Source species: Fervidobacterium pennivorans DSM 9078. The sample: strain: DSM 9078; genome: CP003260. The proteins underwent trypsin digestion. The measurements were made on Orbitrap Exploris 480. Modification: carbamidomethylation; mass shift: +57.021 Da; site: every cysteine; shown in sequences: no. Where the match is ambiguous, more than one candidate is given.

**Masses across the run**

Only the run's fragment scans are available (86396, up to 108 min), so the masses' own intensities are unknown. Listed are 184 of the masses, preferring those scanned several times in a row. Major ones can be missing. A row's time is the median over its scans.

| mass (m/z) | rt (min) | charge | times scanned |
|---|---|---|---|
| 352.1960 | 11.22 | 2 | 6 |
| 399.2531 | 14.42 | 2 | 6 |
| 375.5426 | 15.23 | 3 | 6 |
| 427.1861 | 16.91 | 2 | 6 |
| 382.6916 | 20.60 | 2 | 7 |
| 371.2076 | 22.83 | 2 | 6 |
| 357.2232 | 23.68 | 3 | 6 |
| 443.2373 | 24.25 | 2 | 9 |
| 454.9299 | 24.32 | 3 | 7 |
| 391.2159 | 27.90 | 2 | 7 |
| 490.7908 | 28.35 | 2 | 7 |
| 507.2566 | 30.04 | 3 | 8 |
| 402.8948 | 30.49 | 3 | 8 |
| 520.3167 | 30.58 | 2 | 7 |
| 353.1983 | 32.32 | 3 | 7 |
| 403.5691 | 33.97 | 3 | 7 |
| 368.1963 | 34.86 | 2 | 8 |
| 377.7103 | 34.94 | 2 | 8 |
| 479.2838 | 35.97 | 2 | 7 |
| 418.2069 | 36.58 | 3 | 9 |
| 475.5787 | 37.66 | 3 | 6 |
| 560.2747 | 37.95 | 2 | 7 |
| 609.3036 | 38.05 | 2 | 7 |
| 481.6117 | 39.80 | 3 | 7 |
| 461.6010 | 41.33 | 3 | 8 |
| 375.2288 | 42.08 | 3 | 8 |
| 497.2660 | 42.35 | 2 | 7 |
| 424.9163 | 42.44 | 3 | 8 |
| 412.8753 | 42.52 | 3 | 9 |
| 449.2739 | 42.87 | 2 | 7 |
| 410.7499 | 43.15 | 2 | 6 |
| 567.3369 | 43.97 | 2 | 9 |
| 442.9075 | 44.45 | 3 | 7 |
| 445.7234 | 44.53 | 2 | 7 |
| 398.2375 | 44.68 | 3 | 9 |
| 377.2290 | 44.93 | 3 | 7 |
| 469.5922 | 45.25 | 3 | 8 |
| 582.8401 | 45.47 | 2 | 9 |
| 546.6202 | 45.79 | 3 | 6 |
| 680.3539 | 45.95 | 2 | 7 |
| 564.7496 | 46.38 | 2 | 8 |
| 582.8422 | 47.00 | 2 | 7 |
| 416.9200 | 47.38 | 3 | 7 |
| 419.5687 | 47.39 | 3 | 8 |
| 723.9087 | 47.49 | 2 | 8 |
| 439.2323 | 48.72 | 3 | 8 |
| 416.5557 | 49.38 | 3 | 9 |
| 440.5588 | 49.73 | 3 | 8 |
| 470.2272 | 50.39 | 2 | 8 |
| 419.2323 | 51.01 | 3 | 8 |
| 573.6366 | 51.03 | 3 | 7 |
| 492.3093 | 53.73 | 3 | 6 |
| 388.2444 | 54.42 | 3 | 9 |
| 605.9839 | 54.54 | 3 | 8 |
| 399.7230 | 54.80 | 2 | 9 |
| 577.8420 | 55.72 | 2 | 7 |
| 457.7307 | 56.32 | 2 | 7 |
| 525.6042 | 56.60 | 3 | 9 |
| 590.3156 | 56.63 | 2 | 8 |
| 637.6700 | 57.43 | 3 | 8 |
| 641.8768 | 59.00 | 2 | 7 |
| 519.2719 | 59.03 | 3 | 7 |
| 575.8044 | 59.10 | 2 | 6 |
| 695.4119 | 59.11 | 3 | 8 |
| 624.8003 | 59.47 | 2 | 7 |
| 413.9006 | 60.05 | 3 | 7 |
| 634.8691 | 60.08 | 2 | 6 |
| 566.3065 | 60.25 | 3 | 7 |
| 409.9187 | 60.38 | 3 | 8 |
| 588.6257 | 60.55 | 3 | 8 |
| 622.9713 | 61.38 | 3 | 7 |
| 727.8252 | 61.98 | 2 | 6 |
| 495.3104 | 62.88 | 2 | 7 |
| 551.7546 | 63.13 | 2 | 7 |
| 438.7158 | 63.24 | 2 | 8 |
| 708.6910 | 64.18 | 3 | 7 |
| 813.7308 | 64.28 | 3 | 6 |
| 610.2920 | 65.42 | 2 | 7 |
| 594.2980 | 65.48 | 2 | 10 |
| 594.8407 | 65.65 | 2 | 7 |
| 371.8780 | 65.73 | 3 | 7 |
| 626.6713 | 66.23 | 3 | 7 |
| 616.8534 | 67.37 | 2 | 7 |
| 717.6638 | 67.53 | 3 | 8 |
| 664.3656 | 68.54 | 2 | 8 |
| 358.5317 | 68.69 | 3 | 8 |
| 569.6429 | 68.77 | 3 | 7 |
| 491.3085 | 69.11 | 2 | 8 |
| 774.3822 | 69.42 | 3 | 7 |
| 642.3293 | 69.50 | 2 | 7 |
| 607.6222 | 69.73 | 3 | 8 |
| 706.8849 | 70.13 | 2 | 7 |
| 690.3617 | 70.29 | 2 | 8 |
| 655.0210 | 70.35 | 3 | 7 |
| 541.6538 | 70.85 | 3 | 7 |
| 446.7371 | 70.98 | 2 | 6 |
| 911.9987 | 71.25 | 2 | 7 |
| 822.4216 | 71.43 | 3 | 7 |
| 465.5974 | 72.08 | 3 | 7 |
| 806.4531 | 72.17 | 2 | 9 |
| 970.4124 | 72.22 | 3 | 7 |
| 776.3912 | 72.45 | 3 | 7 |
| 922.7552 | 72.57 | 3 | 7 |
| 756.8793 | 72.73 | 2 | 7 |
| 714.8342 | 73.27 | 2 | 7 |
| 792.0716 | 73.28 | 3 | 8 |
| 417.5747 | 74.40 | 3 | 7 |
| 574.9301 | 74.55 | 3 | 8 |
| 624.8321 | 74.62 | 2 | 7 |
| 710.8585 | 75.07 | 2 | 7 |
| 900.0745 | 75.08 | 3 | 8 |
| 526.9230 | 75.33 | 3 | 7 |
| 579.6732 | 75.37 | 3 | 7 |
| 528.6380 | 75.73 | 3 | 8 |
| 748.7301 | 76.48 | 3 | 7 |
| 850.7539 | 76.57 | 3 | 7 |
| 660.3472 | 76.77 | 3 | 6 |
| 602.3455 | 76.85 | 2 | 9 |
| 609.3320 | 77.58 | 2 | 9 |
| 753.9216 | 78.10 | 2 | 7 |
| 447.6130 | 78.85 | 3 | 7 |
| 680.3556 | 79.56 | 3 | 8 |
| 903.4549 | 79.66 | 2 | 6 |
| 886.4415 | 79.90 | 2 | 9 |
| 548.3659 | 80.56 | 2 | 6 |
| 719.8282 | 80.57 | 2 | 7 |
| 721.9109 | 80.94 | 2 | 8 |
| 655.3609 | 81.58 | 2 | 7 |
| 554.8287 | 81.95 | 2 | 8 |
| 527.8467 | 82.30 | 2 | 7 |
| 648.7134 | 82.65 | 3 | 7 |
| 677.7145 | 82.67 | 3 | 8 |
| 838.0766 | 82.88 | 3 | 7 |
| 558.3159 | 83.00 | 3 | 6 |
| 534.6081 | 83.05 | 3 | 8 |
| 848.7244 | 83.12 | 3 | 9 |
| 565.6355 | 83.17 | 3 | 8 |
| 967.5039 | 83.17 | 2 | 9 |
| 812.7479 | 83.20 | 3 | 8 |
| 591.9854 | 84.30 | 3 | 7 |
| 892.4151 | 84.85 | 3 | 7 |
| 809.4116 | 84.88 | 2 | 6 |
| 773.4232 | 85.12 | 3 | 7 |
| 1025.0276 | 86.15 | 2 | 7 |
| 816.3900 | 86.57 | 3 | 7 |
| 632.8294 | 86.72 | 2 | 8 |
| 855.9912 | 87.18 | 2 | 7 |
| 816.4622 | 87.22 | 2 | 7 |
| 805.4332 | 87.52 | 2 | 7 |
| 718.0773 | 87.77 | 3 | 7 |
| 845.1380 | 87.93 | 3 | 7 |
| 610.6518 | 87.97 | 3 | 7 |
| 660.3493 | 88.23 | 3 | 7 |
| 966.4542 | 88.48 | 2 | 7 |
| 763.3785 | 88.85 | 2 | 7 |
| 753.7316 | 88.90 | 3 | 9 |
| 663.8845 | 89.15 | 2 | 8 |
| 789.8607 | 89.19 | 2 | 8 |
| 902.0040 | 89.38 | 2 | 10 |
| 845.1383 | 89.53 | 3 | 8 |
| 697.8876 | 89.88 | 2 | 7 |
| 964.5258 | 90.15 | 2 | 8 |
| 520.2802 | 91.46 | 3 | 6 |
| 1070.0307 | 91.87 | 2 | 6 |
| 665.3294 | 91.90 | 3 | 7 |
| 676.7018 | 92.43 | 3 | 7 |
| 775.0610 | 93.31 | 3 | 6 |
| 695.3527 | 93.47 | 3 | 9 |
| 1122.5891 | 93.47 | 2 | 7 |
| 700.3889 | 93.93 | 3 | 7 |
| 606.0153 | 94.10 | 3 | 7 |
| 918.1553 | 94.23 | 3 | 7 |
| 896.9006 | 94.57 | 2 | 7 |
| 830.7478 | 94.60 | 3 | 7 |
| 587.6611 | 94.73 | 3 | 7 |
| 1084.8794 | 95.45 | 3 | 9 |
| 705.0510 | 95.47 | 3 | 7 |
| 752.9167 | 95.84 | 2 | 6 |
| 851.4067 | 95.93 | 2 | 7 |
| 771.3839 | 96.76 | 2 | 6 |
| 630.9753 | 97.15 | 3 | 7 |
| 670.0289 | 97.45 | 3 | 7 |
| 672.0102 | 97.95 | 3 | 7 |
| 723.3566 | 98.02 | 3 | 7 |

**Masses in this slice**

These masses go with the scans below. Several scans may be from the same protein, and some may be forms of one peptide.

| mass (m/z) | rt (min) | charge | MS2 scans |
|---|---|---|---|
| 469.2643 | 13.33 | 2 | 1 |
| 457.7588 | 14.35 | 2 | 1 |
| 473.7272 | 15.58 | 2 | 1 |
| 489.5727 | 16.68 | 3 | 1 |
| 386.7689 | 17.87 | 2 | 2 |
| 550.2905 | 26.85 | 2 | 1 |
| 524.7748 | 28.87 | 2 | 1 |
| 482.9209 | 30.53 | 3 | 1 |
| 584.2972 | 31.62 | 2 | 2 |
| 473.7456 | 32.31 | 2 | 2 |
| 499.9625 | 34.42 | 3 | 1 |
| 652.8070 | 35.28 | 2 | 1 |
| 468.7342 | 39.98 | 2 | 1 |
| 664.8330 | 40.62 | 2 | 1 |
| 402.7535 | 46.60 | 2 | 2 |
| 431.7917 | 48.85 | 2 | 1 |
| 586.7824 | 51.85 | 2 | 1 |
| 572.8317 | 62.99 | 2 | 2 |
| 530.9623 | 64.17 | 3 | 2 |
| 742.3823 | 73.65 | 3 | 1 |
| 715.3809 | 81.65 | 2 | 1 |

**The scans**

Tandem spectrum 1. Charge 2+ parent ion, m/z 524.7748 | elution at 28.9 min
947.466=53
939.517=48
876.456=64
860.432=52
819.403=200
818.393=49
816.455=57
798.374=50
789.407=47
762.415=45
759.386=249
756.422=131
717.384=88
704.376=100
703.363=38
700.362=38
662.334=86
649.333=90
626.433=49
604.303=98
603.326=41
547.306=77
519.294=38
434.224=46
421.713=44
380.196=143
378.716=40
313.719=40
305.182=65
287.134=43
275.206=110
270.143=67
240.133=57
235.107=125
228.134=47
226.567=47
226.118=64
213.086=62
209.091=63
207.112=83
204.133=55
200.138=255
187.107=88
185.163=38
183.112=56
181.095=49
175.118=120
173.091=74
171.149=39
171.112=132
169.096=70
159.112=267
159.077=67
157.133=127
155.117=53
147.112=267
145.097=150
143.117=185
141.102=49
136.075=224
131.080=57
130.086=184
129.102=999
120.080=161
What each peak is: [(129.102, "y1-H2O"), (147.112, "y1"), (159.112, "a2"), (200.138, "y2-H2O"), (759.386, "y7"), (130.086, "y1-NH3"), (380.196, "y7(2+)"), (187.107, "b2"), (662.334, "y6"), (547.306, "y5"), (169.096, "b2-H2O"), (270.143, "b3-H2O"), (305.182, "y3"), (947.466, "y9"), (860.432, "y8"), (434.224, "y4"), (421.713, "y8-H2O(2+)")]
Best match: VSTPDIESAK isolated at M+2
Assignment confidence: 0.99
Source protein: 4-hydroxy-3-methylbut-2-en-1-yl diphosphate synthase (flavodoxin) (ispG, H9UBC8)

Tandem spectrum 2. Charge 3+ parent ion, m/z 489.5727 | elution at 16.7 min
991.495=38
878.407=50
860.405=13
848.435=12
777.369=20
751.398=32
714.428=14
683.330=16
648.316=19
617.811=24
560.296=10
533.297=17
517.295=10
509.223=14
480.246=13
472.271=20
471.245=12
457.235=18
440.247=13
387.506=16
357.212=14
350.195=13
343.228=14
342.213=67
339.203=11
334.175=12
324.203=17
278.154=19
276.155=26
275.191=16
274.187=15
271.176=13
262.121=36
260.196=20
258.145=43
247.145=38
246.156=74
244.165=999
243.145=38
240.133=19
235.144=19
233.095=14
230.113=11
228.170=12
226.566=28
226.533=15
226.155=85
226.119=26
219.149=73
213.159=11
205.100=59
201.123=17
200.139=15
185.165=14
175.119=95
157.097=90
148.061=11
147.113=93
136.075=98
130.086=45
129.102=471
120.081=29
What each peak is: [(129.102, "y1-H2O"), (147.113, "y1"), (205.100, "a2"), (878.407, "y7"), (130.086, "y1-NH3"), (258.145, "y2-H2O"), (991.495, "y8"), (276.155, "y2"), (617.811, "y10(2+)"), (777.369, "y6"), (648.316, "y5"), (533.297, "y4"), (683.330, "y11(2+)"), (233.095, "b2"), (860.405, "y7-H2O"), (560.296, "y9(2+)")]
Best match: TMDKLTEDEKEK
Assignment confidence: 0.99
Source protein: Geranylgeranyl pyrophosphate synthase (Ferpe_0212, H9UA20)

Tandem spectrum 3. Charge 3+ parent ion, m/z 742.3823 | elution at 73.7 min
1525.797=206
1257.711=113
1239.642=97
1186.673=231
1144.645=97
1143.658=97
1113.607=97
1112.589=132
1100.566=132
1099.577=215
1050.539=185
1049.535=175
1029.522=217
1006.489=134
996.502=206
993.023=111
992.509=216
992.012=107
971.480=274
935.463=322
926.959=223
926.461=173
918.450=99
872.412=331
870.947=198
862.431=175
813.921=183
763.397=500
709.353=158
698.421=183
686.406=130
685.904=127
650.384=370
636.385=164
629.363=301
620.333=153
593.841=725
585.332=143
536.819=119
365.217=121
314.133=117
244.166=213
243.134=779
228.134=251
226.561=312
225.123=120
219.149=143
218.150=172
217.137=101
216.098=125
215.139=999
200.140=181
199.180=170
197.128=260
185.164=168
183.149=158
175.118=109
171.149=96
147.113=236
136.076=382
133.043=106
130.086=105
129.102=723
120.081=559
What each peak is: [(215.139, "a2"), (243.134, "b2"), (129.102, "y1-H2O"), (120.081, "immonium F"), (763.397, "y13(2+)"), (136.076, "immonium Y"), (872.412, "y7"), (935.463, "y16(2+)"), (971.480, "y8"), (147.113, "y1"), (926.959, "y16-NH3(2+)"), (992.509, "y17(2+) isotope"), (1099.577, "y9"), (1525.797, "y13"), (870.947, "y15(2+)"), (813.921, "y14(2+)"), (200.140, "y2-H2O"), (862.431, "y15-NH3(2+)"), (926.461, "y16-H2O(2+)"), (218.150, "y2"), (709.353, "y6"), (216.098, "int. NT"), (365.217, "y3"), (225.123, "b2-H2O"), (314.133, "int. TPD"), (992.012, "y17(2+)"), (130.086, "y1-NH3")]
Best match: ELIENTPDTLKVYSQEFAK
Assignment confidence: 0.99
Source protein: Geranylgeranyl pyrophosphate synthase (Ferpe_0212, H9UA20)

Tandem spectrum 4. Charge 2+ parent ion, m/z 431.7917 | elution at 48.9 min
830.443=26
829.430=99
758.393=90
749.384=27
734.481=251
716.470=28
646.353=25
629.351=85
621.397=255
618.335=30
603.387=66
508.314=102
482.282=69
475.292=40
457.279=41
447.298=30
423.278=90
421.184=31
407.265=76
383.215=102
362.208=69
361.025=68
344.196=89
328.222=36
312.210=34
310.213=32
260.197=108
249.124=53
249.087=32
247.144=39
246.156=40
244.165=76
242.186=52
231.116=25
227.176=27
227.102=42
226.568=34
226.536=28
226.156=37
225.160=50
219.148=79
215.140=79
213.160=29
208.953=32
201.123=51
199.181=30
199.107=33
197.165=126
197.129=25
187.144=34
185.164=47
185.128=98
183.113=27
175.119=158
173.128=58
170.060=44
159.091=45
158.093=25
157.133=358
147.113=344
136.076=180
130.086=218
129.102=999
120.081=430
What each peak is: [(129.102, "y1-H2O"), (120.081, "immonium F"), (147.113, "y1"), (621.397, "y5"), (734.481, "y6"), (130.086, "y1-NH3"), (260.197, "y2"), (508.314, "y4"), (423.278, "parent-NH3(2+)"), (344.196, "int. LTF-H2O"), (407.265, "y3"), (362.208, "int. LTF"), (603.387, "b5"), (242.186, "b2"), (225.160, "b2-NH3"), (475.292, "int. LLTF"), (328.222, "int. LLT"), (310.213, "int. LLT-H2O"), (716.470, "b6")]
Best match: KLLTFLK
Assignment confidence: 0.99
Source protein: 4-hydroxy-3-methylbut-2-en-1-yl diphosphate synthase (flavodoxin) (ispG, H9UBC8)

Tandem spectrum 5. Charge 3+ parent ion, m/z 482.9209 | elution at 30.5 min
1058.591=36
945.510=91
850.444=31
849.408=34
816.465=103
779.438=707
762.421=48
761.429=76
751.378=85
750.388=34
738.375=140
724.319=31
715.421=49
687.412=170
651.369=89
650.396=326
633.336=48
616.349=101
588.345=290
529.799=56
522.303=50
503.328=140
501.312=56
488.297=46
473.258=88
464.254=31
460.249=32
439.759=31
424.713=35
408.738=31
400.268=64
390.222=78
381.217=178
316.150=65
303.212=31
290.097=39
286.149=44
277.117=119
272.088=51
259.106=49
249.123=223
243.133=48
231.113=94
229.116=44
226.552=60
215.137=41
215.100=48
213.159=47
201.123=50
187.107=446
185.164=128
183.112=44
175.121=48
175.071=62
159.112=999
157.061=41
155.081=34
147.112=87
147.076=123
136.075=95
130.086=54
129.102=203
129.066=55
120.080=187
What each peak is: [(129.102, "y1-H2O"), (147.076, "a2"), (816.465, "y7"), (616.349, "y5"), (945.510, "y8"), (473.258, "y8(2+)"), (147.112, "y1"), (175.071, "b2"), (529.799, "y9(2+)"), (130.086, "y1-NH3"), (272.088, "b3-H2O"), (715.421, "y6"), (488.297, "y4"), (157.061, "b2-H2O"), (290.097, "b3"), (1058.591, "y9"), (464.254, "y8-H2O(2+)"), (303.212, "y2"), (408.738, "y7(2+)")]
Best match: SSDVLETVQANRK
Assignment confidence: 0.99
Source protein: 4-hydroxy-3-methylbut-2-en-1-yl diphosphate synthase (flavodoxin) (ispG, H9UBC8)

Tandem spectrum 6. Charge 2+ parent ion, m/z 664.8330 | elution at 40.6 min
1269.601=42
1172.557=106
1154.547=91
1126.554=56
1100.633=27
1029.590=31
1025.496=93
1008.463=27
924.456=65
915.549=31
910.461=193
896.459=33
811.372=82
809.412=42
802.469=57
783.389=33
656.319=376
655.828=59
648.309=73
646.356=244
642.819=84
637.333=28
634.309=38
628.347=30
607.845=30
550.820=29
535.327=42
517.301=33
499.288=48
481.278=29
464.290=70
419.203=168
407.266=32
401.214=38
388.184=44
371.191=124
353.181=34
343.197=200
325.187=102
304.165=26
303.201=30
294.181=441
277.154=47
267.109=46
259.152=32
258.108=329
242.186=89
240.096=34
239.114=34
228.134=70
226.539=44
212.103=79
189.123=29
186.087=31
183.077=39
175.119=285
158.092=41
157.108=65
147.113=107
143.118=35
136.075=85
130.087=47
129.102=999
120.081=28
What each peak is: [(656.319, "parent-NH3(2+)"), (175.119, "y1"), (910.461, "y7"), (419.203, "b3"), (1172.557, "y9"), (1025.496, "b8"), (1154.547, "b9"), (136.075, "immonium Y"), (811.372, "b6"), (648.309, "b5"), (157.108, "y1-H2O"), (924.456, "b7"), (655.828, "parent-H2O(2+)"), (1126.554, "a9"), (388.184, "y3-NH3"), (809.412, "y6"), (158.092, "y1-NH3"), (896.459, "a7"), (120.081, "immonium F"), (304.165, "y2")]
Best match: RFDTQYLTER
Assignment confidence: 0.99
Source protein: Geranylgeranyl pyrophosphate synthase (Ferpe_0212, H9UA20)

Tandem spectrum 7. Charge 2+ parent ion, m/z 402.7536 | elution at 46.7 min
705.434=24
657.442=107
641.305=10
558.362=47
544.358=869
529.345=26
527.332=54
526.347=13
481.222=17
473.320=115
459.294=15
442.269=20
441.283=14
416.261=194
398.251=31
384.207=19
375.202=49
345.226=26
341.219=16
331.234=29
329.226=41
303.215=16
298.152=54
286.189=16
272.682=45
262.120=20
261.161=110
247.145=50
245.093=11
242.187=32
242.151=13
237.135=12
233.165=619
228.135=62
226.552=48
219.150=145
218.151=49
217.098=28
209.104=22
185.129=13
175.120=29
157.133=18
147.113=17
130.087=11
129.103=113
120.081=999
What each peak is: [(120.081, "immonium F"), (233.165, "a2"), (129.103, "y1-H2O"), (261.161, "b2"), (657.442, "y6"), (218.151, "y2"), (147.113, "y1"), (130.087, "y1-NH3")]
Best match: FIPTKAK
Assignment confidence: 0.30

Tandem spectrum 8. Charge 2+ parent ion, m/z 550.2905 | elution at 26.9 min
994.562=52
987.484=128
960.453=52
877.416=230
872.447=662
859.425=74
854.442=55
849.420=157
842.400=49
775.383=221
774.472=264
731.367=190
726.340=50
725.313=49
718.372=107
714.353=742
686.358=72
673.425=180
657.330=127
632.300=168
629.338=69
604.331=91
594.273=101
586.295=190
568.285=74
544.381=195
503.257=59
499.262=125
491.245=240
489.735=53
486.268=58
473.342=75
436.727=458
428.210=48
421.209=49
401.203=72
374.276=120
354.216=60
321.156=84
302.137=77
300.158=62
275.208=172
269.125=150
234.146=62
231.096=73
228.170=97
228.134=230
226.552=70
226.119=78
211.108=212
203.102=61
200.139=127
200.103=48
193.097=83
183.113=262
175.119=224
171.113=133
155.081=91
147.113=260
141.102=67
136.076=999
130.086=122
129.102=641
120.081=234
What each peak is: [(872.447, "y9"), (129.102, "y1-H2O"), (436.727, "y9(2+)"), (147.113, "y1"), (491.245, "y5"), (228.134, "b2"), (211.108, "b2-NH3"), (269.125, "int. NPG"), (200.139, "a2"), (130.086, "y1-NH3"), (718.372, "y7"), (604.331, "y6"), (854.442, "y9-H2O"), (428.210, "y9-NH3(2+)")]
Best match: LNPGNIGSAEK
Assignment confidence: 0.99
Source protein: 4-hydroxy-3-methylbut-2-en-1-yl diphosphate synthase (flavodoxin) (ispG, H9UBC8)
Further peaks fit a co-eluting peptide: NRLDSAGYTEAVVKK (3+, m/z 550.97): y2 275.208, y3 374.276, y4 473.342, b4 499.262, y5 544.381, b5 586.295, b6 657.330, y6 673.425, b7 714.353, y7 774.472, b8 877.416, y9 994.562

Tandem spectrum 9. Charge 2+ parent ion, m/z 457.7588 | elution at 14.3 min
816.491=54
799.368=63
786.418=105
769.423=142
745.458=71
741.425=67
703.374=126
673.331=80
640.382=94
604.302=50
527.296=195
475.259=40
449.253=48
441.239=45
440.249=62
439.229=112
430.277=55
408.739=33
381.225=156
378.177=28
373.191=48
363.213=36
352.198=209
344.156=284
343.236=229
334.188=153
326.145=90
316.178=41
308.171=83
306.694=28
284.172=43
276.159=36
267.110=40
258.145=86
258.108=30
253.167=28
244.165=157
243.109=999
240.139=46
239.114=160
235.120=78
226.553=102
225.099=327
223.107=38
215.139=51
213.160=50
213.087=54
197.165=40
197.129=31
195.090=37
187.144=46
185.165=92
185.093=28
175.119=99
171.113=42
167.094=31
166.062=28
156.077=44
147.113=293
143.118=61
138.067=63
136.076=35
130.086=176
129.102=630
What each peak is: [(129.102, "y1-H2O"), (147.113, "y1"), (130.086, "y1-NH3"), (244.165, "y2"), (786.418, "y6"), (449.253, "parent-NH3(2+)"), (136.076, "immonium Y")]
Best match: KYEHLPK
Assignment confidence: 0.25
Source protein: 4-hydroxy-3-methylbut-2-en-1-yl diphosphate synthase (flavodoxin) (ispG, H9UBC8), if the peptide is right

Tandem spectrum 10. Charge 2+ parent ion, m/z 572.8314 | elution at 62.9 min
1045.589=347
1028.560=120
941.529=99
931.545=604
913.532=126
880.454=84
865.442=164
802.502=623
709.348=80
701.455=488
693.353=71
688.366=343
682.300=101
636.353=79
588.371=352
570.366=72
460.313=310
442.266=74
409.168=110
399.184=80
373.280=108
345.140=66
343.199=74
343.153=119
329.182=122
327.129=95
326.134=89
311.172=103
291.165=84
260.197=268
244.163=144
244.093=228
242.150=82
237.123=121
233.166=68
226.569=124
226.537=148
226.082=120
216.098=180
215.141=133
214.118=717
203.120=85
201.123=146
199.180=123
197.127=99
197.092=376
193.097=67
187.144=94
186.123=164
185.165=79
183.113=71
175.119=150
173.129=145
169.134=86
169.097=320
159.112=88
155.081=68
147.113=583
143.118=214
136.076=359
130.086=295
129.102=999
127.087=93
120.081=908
What each peak is: [(129.102, "y1-H2O"), (214.118, "b2"), (802.502, "y7"), (931.545, "y8"), (147.113, "y1"), (701.455, "y6"), (197.092, "b2-NH3"), (588.371, "y5"), (1045.589, "y9"), (460.313, "y4"), (130.086, "y1-NH3"), (260.197, "y2"), (244.093, "int. NE"), (216.098, "int. QS"), (186.123, "a2"), (201.123, "int. SL"), (173.129, "int. SL-CO"), (913.532, "y8-H2O"), (329.182, "int. IQS"), (226.082, "int. NE-H2O"), (1028.560, "y9-NH3"), (373.280, "y3"), (311.172, "int. IQS-H2O"), (327.129, "int. NET-H2O"), (326.134, "b3-NH3"), (242.150, "int. IQ"), (442.266, "int. IQSL"), (343.199, "int. TIQ"), (570.366, "y5-H2O"), (183.113, "int. SL-H2O"), (345.140, "int. NET")]
Best match: VNETIQSLLK
Assignment confidence: 0.99
Source protein: Geranylgeranyl pyrophosphate synthase (Ferpe_0212, H9UA20)

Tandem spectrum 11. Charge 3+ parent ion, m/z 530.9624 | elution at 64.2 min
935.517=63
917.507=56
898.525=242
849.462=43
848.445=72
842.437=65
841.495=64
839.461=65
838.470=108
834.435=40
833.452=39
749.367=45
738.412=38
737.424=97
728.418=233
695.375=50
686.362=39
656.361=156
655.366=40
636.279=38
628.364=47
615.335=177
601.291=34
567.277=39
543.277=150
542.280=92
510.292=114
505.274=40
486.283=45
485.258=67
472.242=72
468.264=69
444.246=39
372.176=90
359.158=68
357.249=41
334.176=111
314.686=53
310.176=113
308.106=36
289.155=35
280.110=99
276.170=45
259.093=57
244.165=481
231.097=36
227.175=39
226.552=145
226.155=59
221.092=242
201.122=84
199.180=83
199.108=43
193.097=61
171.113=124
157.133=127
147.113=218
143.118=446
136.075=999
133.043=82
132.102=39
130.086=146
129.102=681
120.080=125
What each peak is: [(136.075, "immonium Y"), (129.102, "y1-H2O"), (147.113, "y1"), (656.361, "b6"), (543.277, "b5"), (130.086, "y1-NH3"), (157.133, "a2"), (510.292, "y4"), (310.176, "y2"), (838.470, "y7"), (737.424, "y6"), (472.242, "int. LKDD"), (468.264, "y8(2+)"), (359.158, "int. KDD"), (935.517, "y8"), (917.507, "y8-H2O"), (628.364, "a6")]
Best match: ALKDDIPTNISLYK
Assignment confidence: 0.99
Source protein: Geranylgeranyl pyrophosphate synthase (Ferpe_0212, H9UA20)
Further peaks fit a co-eluting peptide: YGLIEEIPK (2+, m/z 531.30): b2 221.092, y2 244.165, b3 334.176, y3 357.249, y5 615.335, y6 728.418, y8 898.525

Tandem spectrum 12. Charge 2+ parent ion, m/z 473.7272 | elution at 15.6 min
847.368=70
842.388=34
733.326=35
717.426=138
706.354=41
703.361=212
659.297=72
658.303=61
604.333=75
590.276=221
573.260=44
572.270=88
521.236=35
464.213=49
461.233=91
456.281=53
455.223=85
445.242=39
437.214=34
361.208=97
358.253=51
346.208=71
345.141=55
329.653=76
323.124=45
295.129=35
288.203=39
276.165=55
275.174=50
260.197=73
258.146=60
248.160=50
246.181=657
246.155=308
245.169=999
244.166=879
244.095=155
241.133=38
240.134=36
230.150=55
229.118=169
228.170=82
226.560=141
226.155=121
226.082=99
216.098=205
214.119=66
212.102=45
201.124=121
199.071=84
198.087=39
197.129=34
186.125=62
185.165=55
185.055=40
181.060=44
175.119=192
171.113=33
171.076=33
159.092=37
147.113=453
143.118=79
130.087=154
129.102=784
What each peak is: [(129.102, "y1-H2O"), (147.113, "y1"), (590.276, "y5"), (703.361, "y6"), (216.098, "a2"), (244.095, "b2"), (130.087, "y1-NH3"), (226.082, "b2-H2O"), (461.233, "y4"), (572.270, "y5-H2O"), (346.208, "y3"), (258.146, "y2-NH3"), (275.174, "y2")]
Best match: NEIEDAQK
Assignment confidence: 0.99
Source protein: Geranylgeranyl pyrophosphate synthase (Ferpe_0212, H9UA20)

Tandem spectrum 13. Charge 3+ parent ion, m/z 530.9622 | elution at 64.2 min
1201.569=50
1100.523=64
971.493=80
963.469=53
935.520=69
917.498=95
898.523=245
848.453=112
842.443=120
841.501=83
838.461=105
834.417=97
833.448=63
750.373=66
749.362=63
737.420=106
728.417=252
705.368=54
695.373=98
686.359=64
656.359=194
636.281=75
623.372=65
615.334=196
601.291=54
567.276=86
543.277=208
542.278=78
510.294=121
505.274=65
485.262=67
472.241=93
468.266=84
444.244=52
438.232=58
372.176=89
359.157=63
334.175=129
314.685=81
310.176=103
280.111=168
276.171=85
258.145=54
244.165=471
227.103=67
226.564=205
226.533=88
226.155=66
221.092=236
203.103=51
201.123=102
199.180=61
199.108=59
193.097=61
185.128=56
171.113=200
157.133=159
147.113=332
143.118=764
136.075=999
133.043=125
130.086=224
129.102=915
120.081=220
Same precursor as scan 11 and at about the same time. Recurring here: scan 11's b6, y1, y2, y4, y6, y7, y8 and y8(2+).
What each peak is: [(136.075, "immonium Y"), (129.102, "y1-H2O"), (147.113, "y1"), (130.086, "y1-NH3"), (543.277, "b5"), (656.359, "b6"), (157.133, "a2"), (510.294, "y4"), (737.420, "y6"), (838.461, "y7"), (310.176, "y2"), (695.373, "y12-NH3(2+)"), (472.241, "int. LKDD"), (468.266, "y8(2+)"), (935.520, "y8"), (623.372, "y5"), (359.157, "int. KDD"), (185.128, "b2")]
Best match: ALKDDIPTNISLYK
Assignment confidence: 0.99
Source protein: Geranylgeranyl pyrophosphate synthase (Ferpe_0212, H9UA20)
Further peaks fit a co-eluting peptide: YGLIEEIPK (2+, m/z 531.30): b2 221.092, y2 244.165, b3 334.175, y5 615.334, y6 728.417, y7 841.501, y8 898.523

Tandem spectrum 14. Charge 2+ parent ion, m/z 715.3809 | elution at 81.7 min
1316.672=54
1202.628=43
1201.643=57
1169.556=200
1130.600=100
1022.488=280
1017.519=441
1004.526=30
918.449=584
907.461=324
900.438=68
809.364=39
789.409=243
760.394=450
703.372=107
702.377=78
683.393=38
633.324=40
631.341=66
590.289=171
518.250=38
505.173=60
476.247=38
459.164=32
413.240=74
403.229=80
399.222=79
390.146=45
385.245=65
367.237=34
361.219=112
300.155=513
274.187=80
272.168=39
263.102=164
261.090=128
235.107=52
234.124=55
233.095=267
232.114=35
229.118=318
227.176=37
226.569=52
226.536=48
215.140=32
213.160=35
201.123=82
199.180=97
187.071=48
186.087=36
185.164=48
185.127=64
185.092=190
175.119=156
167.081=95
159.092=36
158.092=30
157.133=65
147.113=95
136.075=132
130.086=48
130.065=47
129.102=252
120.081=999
What each peak is: [(918.449, "y8"), (300.155, "b3"), (1017.519, "y9"), (229.118, "b2"), (789.409, "y7"), (175.119, "y1"), (1130.600, "y10"), (201.123, "a2"), (274.187, "y2"), (403.229, "y3"), (399.222, "int. DALV"), (702.377, "y6"), (413.240, "b4"), (900.438, "y8-H2O"), (631.341, "y5"), (385.245, "a4"), (1201.643, "y11"), (1316.672, "y12"), (158.092, "y1-NH3")]
Best match: IDALVESALDEVR
Assignment confidence: 0.99
Source protein: 4-hydroxy-3-methylbut-2-en-1-yl diphosphate synthase (flavodoxin) (ispG, H9UBC8)
Further peaks fit a co-eluting peptide: EMFDFGINDSVR (2+, m/z 715.32): b2 261.090, y3 361.219, y4 476.247, y5 590.289, y6 703.372, y7 760.394, y8 907.461, y9 1022.488, y10 1169.556

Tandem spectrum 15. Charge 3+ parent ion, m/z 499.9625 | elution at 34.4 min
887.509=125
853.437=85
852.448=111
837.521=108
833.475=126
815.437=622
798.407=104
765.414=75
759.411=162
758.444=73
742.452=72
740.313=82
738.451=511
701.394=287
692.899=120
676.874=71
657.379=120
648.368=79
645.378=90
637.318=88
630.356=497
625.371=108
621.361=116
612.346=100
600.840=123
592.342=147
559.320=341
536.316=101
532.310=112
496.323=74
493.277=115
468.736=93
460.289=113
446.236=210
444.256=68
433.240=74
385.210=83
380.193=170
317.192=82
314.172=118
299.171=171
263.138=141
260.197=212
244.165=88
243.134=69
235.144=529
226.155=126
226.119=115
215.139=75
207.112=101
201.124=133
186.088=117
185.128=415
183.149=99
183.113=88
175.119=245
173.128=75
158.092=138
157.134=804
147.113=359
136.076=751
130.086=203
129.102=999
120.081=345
What each peak is: [(157.134, "a2"), (185.128, "b2"), (175.119, "y1"), (759.411, "y7"), (158.092, "y1-NH3"), (887.509, "y8"), (600.840, "y11(2+)"), (657.379, "y12(2+)"), (692.899, "y13(2+)"), (314.172, "int. AIE"), (536.316, "y10(2+)"), (385.210, "int. AIEA"), (648.368, "y12-H2O(2+)"), (444.256, "y8(2+)")]
Best match: IAIEAIKNGADKVR
Assignment confidence: 0.99
Source protein: 4-hydroxy-3-methylbut-2-en-1-yl diphosphate synthase (flavodoxin) (ispG, H9UBC8)

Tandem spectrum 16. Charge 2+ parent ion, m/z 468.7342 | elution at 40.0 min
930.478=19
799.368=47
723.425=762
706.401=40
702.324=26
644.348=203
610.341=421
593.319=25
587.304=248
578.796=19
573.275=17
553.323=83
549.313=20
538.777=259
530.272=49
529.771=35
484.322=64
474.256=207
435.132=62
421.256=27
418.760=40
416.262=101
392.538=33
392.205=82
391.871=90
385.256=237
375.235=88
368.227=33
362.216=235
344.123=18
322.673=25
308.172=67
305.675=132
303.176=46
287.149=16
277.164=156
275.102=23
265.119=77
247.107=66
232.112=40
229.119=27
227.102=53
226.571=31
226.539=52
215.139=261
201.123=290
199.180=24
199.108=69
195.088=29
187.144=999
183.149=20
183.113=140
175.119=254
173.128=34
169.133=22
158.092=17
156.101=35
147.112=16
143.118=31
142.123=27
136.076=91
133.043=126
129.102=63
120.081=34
What each peak is: [(175.119, "y1"), (385.256, "y3"), (644.348, "y5"), (133.043, "immonium C(cam)"), (136.076, "immonium Y"), (265.119, "a2"), (484.322, "y4"), (435.132, "b3-H2O"), (368.227, "y3-NH3"), (275.102, "b2-H2O"), (158.092, "y1-NH3")]
Best match: EYCVPIR
Assignment confidence: 0.98
Source protein: 4-hydroxy-3-methylbut-2-en-1-yl diphosphate synthase (flavodoxin) (ispG, H9UBC8)

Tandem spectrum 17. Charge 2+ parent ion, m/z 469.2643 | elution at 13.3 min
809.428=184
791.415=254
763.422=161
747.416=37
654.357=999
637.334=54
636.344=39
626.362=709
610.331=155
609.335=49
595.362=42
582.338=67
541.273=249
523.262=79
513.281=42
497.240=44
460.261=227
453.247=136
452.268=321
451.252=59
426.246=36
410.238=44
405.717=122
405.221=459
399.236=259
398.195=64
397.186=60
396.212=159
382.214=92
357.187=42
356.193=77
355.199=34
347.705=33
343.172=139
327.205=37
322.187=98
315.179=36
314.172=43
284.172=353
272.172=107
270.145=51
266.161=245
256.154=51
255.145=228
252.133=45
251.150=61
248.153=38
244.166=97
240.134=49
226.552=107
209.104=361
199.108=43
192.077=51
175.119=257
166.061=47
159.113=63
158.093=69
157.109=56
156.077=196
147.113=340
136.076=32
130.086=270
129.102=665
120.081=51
What each peak is: [(654.357, "b6"), (626.362, "a6"), (129.102, "y1-H2O"), (284.172, "y2"), (147.113, "y1"), (130.086, "y1-NH3"), (791.415, "b7"), (541.273, "b5"), (266.161, "y2-H2O"), (460.261, "parent-H2O(2+)"), (763.422, "a7"), (396.212, "b7(2+)"), (343.172, "b3"), (523.262, "b5-H2O"), (637.334, "b6-NH3"), (595.362, "y5"), (513.281, "a5"), (636.344, "b6-H2O"), (315.179, "a3")]
Best match: RGEPTLHK
Assignment confidence: 0.98
Source protein: Geranylgeranyl pyrophosphate synthase (Ferpe_0212, H9UA20)

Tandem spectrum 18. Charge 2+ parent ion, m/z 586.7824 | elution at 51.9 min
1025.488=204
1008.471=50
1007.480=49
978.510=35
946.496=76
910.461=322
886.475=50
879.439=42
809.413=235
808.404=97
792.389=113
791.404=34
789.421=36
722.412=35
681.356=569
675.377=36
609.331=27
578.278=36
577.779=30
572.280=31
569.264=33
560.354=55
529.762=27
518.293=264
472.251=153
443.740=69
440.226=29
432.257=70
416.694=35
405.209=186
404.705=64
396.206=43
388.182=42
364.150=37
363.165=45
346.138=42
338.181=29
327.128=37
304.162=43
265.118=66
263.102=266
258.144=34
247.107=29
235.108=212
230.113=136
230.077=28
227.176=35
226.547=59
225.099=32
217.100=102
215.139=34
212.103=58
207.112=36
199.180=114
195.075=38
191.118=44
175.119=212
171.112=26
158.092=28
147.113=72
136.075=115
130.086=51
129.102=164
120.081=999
Compared with scan 6, the neutral mass is about 156.10 Da lighter. Shared peaks include that scan's y1, y2, y6 and y7. Moved by the same mass: that scan's b3 to 263.102 (b2 here).
What each peak is: [(120.081, "immonium F"), (681.356, "y5"), (910.461, "y7"), (263.102, "b2"), (518.293, "y4"), (809.413, "y6"), (235.108, "a2"), (175.119, "y1"), (1025.488, "y8"), (405.209, "y3"), (230.113, "int. TQ"), (136.075, "immonium Y"), (792.389, "y6-NH3"), (212.103, "int. TQ-H2O"), (1008.471, "y8-NH3"), (1007.480, "y8-H2O"), (396.206, "y6-H2O(2+)"), (304.162, "y2"), (388.182, "y3-NH3"), (346.138, "b3-H2O"), (364.150, "b3"), (578.278, "parent-H2O(2+) isotope"), (215.139, "int. LT"), (791.404, "y6-H2O"), (577.779, "parent-H2O(2+)"), (158.092, "y1-NH3")]
Best match: FDTQYLTER
Assignment confidence: 0.99
Source protein: Geranylgeranyl pyrophosphate synthase (Ferpe_0212, H9UA20)

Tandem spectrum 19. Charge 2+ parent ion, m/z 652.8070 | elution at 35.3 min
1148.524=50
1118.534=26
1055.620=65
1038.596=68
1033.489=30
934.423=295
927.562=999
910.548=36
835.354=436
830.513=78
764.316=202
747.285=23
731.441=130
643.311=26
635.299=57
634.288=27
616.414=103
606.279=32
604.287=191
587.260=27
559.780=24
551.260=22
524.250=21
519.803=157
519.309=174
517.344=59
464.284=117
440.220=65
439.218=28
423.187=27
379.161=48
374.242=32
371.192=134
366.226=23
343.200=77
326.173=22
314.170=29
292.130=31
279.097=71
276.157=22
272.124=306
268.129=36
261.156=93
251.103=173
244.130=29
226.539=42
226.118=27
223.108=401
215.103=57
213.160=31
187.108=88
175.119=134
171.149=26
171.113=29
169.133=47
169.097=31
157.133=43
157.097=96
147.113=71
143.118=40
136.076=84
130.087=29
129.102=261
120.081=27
What each peak is: [(835.354, "y7"), (272.124, "b3"), (934.423, "y8"), (129.102, "a2"), (764.316, "y6"), (604.287, "y5"), (371.192, "b4"), (175.119, "y1"), (157.097, "b2"), (343.200, "a4"), (1148.524, "y10"), (1033.489, "y9"), (244.130, "a3"), (314.170, "int. VDV"), (587.260, "y5-NH3"), (747.285, "y6-NH3")]
Best match: GVDVVACPTCAR
Assignment confidence: 0.99
Source protein: 4-hydroxy-3-methylbut-2-en-1-yl diphosphate synthase (flavodoxin) (ispG, H9UBC8)

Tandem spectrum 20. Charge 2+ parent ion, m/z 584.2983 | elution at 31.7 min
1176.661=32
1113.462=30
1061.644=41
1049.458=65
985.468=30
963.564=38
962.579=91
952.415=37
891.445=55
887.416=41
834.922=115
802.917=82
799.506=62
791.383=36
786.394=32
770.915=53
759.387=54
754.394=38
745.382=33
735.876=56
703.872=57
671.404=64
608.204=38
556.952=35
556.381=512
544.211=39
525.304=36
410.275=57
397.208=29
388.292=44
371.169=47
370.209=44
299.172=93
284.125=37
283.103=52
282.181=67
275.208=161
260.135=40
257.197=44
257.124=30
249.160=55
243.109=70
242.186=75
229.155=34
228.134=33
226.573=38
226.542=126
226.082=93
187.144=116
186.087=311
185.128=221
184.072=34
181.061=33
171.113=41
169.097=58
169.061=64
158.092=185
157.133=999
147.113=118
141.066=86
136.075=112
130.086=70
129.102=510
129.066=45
What each peak is: [(129.102, "y1-H2O"), (147.113, "y1"), (136.075, "immonium Y"), (130.086, "y1-NH3"), (891.445, "y8"), (249.160, "a2"), (745.382, "y7-NH3")]
Best match: IYEQLTGSEK
Assignment confidence: 0.60
Source protein: Geranylgeranyl pyrophosphate synthase (Ferpe_0212, H9UA20), if the peptide is right

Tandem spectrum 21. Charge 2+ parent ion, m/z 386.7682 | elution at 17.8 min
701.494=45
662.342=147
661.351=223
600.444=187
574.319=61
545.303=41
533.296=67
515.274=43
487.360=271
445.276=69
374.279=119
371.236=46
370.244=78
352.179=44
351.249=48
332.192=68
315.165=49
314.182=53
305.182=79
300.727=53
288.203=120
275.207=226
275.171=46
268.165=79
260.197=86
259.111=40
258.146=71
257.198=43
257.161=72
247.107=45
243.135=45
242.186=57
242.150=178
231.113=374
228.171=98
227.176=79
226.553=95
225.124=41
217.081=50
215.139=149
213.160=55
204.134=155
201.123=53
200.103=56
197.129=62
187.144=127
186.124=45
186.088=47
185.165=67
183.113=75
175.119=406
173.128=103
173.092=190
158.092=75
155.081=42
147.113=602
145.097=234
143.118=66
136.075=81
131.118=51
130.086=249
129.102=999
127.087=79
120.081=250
What each peak is: [(129.102, "y1-H2O"), (147.113, "y1"), (487.360, "y4"), (130.086, "y1-NH3"), (145.097, "a2"), (275.207, "y2"), (173.092, "b2"), (600.444, "y5"), (374.279, "y3"), (268.165, "b3-H2O"), (300.727, "y5(2+)"), (351.249, "y6(2+)"), (701.494, "y6"), (257.198, "y2-H2O"), (155.081, "b2-H2O")]
Best match: ATILVKK
Assignment confidence: 0.99
Source protein: Geranylgeranyl pyrophosphate synthase (Ferpe_0212, H9UA20)
Further peaks fit a co-eluting peptide: LSEIQGK (2+, m/z 387.72): b2 201.123, y2 204.134, y3 332.192, y4 445.276, y5 574.319, y6 661.351

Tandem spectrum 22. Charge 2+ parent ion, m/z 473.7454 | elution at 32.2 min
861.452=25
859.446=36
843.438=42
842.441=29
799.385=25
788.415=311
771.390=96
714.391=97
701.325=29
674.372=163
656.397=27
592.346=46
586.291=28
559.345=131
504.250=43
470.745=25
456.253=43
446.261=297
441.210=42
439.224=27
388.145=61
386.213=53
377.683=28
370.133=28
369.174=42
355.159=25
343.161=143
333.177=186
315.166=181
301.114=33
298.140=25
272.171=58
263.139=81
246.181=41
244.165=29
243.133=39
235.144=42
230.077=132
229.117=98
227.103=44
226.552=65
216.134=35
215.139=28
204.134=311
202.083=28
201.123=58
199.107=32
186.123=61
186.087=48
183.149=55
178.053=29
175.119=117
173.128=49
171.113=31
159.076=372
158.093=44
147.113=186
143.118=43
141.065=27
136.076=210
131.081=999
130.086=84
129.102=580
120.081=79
What each peak is: [(131.081, "a2"), (129.102, "y1-H2O"), (159.076, "b2"), (788.415, "y7"), (204.134, "y2"), (446.261, "y4"), (147.113, "y1"), (333.177, "y3"), (315.166, "y3-H2O"), (674.372, "y6"), (343.161, "int. NDI"), (230.077, "int. ND"), (559.345, "y5"), (229.117, "int. DI"), (771.390, "y7-NH3"), (130.086, "y1-NH3"), (388.145, "b4"), (186.123, "y2-H2O"), (201.123, "int. DI-CO"), (186.087, "int. AN"), (158.093, "int. AN-CO"), (243.133, "int. LE"), (859.446, "y8"), (301.114, "int. AND"), (370.133, "b4-H2O"), (202.083, "int. ND-CO"), (215.139, "int. LE-CO"), (141.065, "b2-H2O")]
Best match: SANDILEGK
Assignment confidence: 0.99
Source protein: Geranylgeranyl pyrophosphate synthase (Ferpe_0212, H9UA20)

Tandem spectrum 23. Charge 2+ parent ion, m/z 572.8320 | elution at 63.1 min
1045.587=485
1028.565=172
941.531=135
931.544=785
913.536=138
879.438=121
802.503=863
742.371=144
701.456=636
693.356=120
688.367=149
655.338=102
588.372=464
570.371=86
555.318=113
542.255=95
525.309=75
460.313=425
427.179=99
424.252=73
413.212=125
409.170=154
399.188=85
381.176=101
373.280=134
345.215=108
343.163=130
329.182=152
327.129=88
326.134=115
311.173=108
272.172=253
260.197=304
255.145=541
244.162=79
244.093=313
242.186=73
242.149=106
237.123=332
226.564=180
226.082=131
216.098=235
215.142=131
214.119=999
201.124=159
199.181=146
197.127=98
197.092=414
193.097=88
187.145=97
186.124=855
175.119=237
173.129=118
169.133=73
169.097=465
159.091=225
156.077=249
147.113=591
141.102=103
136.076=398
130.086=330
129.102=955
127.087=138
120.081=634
The same precursor as scan 10 and at about the same time. Shared peaks include scan 10's y2, y3, y4, y5, y6, y7, y8 and y9.
What each peak is: [(214.119, "b2"), (129.102, "y1-H2O"), (802.503, "y7"), (186.124, "a2"), (931.544, "y8"), (701.456, "y6"), (147.113, "y1"), (1045.587, "y9"), (588.372, "y5"), (460.313, "y4"), (197.092, "b2-NH3"), (130.086, "y1-NH3"), (244.093, "int. NE"), (260.197, "y2"), (216.098, "int. QS"), (1028.565, "y9-NH3"), (201.124, "int. SL"), (329.182, "int. IQS"), (913.536, "y8-H2O"), (373.280, "y3"), (226.082, "int. NE-H2O"), (343.163, "b3"), (173.129, "int. SL-CO"), (326.134, "b3-NH3"), (311.173, "int. IQS-H2O"), (242.149, "int. IQ"), (427.179, "b4-NH3"), (242.186, "y2-H2O")]
Best match: VNETIQSLLK
Assignment confidence: 0.99
Source protein: Geranylgeranyl pyrophosphate synthase (Ferpe_0212, H9UA20)

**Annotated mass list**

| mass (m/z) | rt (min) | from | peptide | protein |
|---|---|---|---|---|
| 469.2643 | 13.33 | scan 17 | RGEPTLHK | Geranylgeranyl pyrophosphate synthase (H9UA20) |
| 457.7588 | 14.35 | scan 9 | KYEHLPK (only a guess) | ispG, if the peptide is right |
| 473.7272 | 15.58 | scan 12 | NEIEDAQK | Geranylgeranyl pyrophosphate synthase (H9UA20) |
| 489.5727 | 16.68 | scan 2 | TMDKLTEDEKEK | Geranylgeranyl pyrophosphate synthase (H9UA20) |
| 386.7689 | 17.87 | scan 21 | ATILVKK | Geranylgeranyl pyrophosphate synthase (H9UA20) |
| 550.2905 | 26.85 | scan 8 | LNPGNIGSAEK | ispG |
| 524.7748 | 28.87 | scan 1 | VSTPDIESAK isolated at M+2 | ispG |
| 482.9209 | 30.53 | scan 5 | SSDVLETVQANRK | ispG |
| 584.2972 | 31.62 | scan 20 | IYEQLTGSEK (uncertain) | Geranylgeranyl pyrophosphate synthase (H9UA20), if the peptide is right |
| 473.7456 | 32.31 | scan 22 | SANDILEGK | Geranylgeranyl pyrophosphate synthase (H9UA20) |
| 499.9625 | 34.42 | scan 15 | IAIEAIKNGADKVR | ispG |
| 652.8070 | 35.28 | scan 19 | GVDVVACPTCAR | ispG |
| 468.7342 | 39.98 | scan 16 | EYCVPIR | ispG |
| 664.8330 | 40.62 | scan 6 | RFDTQYLTER | Geranylgeranyl pyrophosphate synthase (H9UA20) |
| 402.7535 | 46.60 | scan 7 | FIPTKAK (only a guess) | - |
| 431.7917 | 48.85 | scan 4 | KLLTFLK | ispG |
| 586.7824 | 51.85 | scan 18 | FDTQYLTER | Geranylgeranyl pyrophosphate synthase (H9UA20) |
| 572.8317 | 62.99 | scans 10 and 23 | VNETIQSLLK | Geranylgeranyl pyrophosphate synthase (H9UA20) |
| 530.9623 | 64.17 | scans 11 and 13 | ALKDDIPTNISLYK | Geranylgeranyl pyrophosphate synthase (H9UA20) |
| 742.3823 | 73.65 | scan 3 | ELIENTPDTLKVYSQEFAK | Geranylgeranyl pyrophosphate synthase (H9UA20) |
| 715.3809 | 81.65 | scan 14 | IDALVESALDEVR | ispG |

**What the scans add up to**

- Scans 1, 4, 5, 8, 14, 15, 16 and 19: 8 peptides of 4-hydroxy-3-methylbut-2-en-1-yl diphosphate synthase (flavodoxin) (ispG, H9UBC8). These scans cover residues 58-67, 90-114, 124-130, 148-160, 176-188, 247-253 and 257-268 of its 356 residues. Scan 9 may belong here too.
- Scans 2, 3, 6, 10, 11, 12, 13, 17, 18, 21, 22 and 23: 10 peptides of Geranylgeranyl pyrophosphate synthase (Ferpe_0212, H9UA20). These scans cover residues 9-47, 108-115, 191-204, 224-231 and 259-286 of its 360 residues. Scan 20 may belong here too.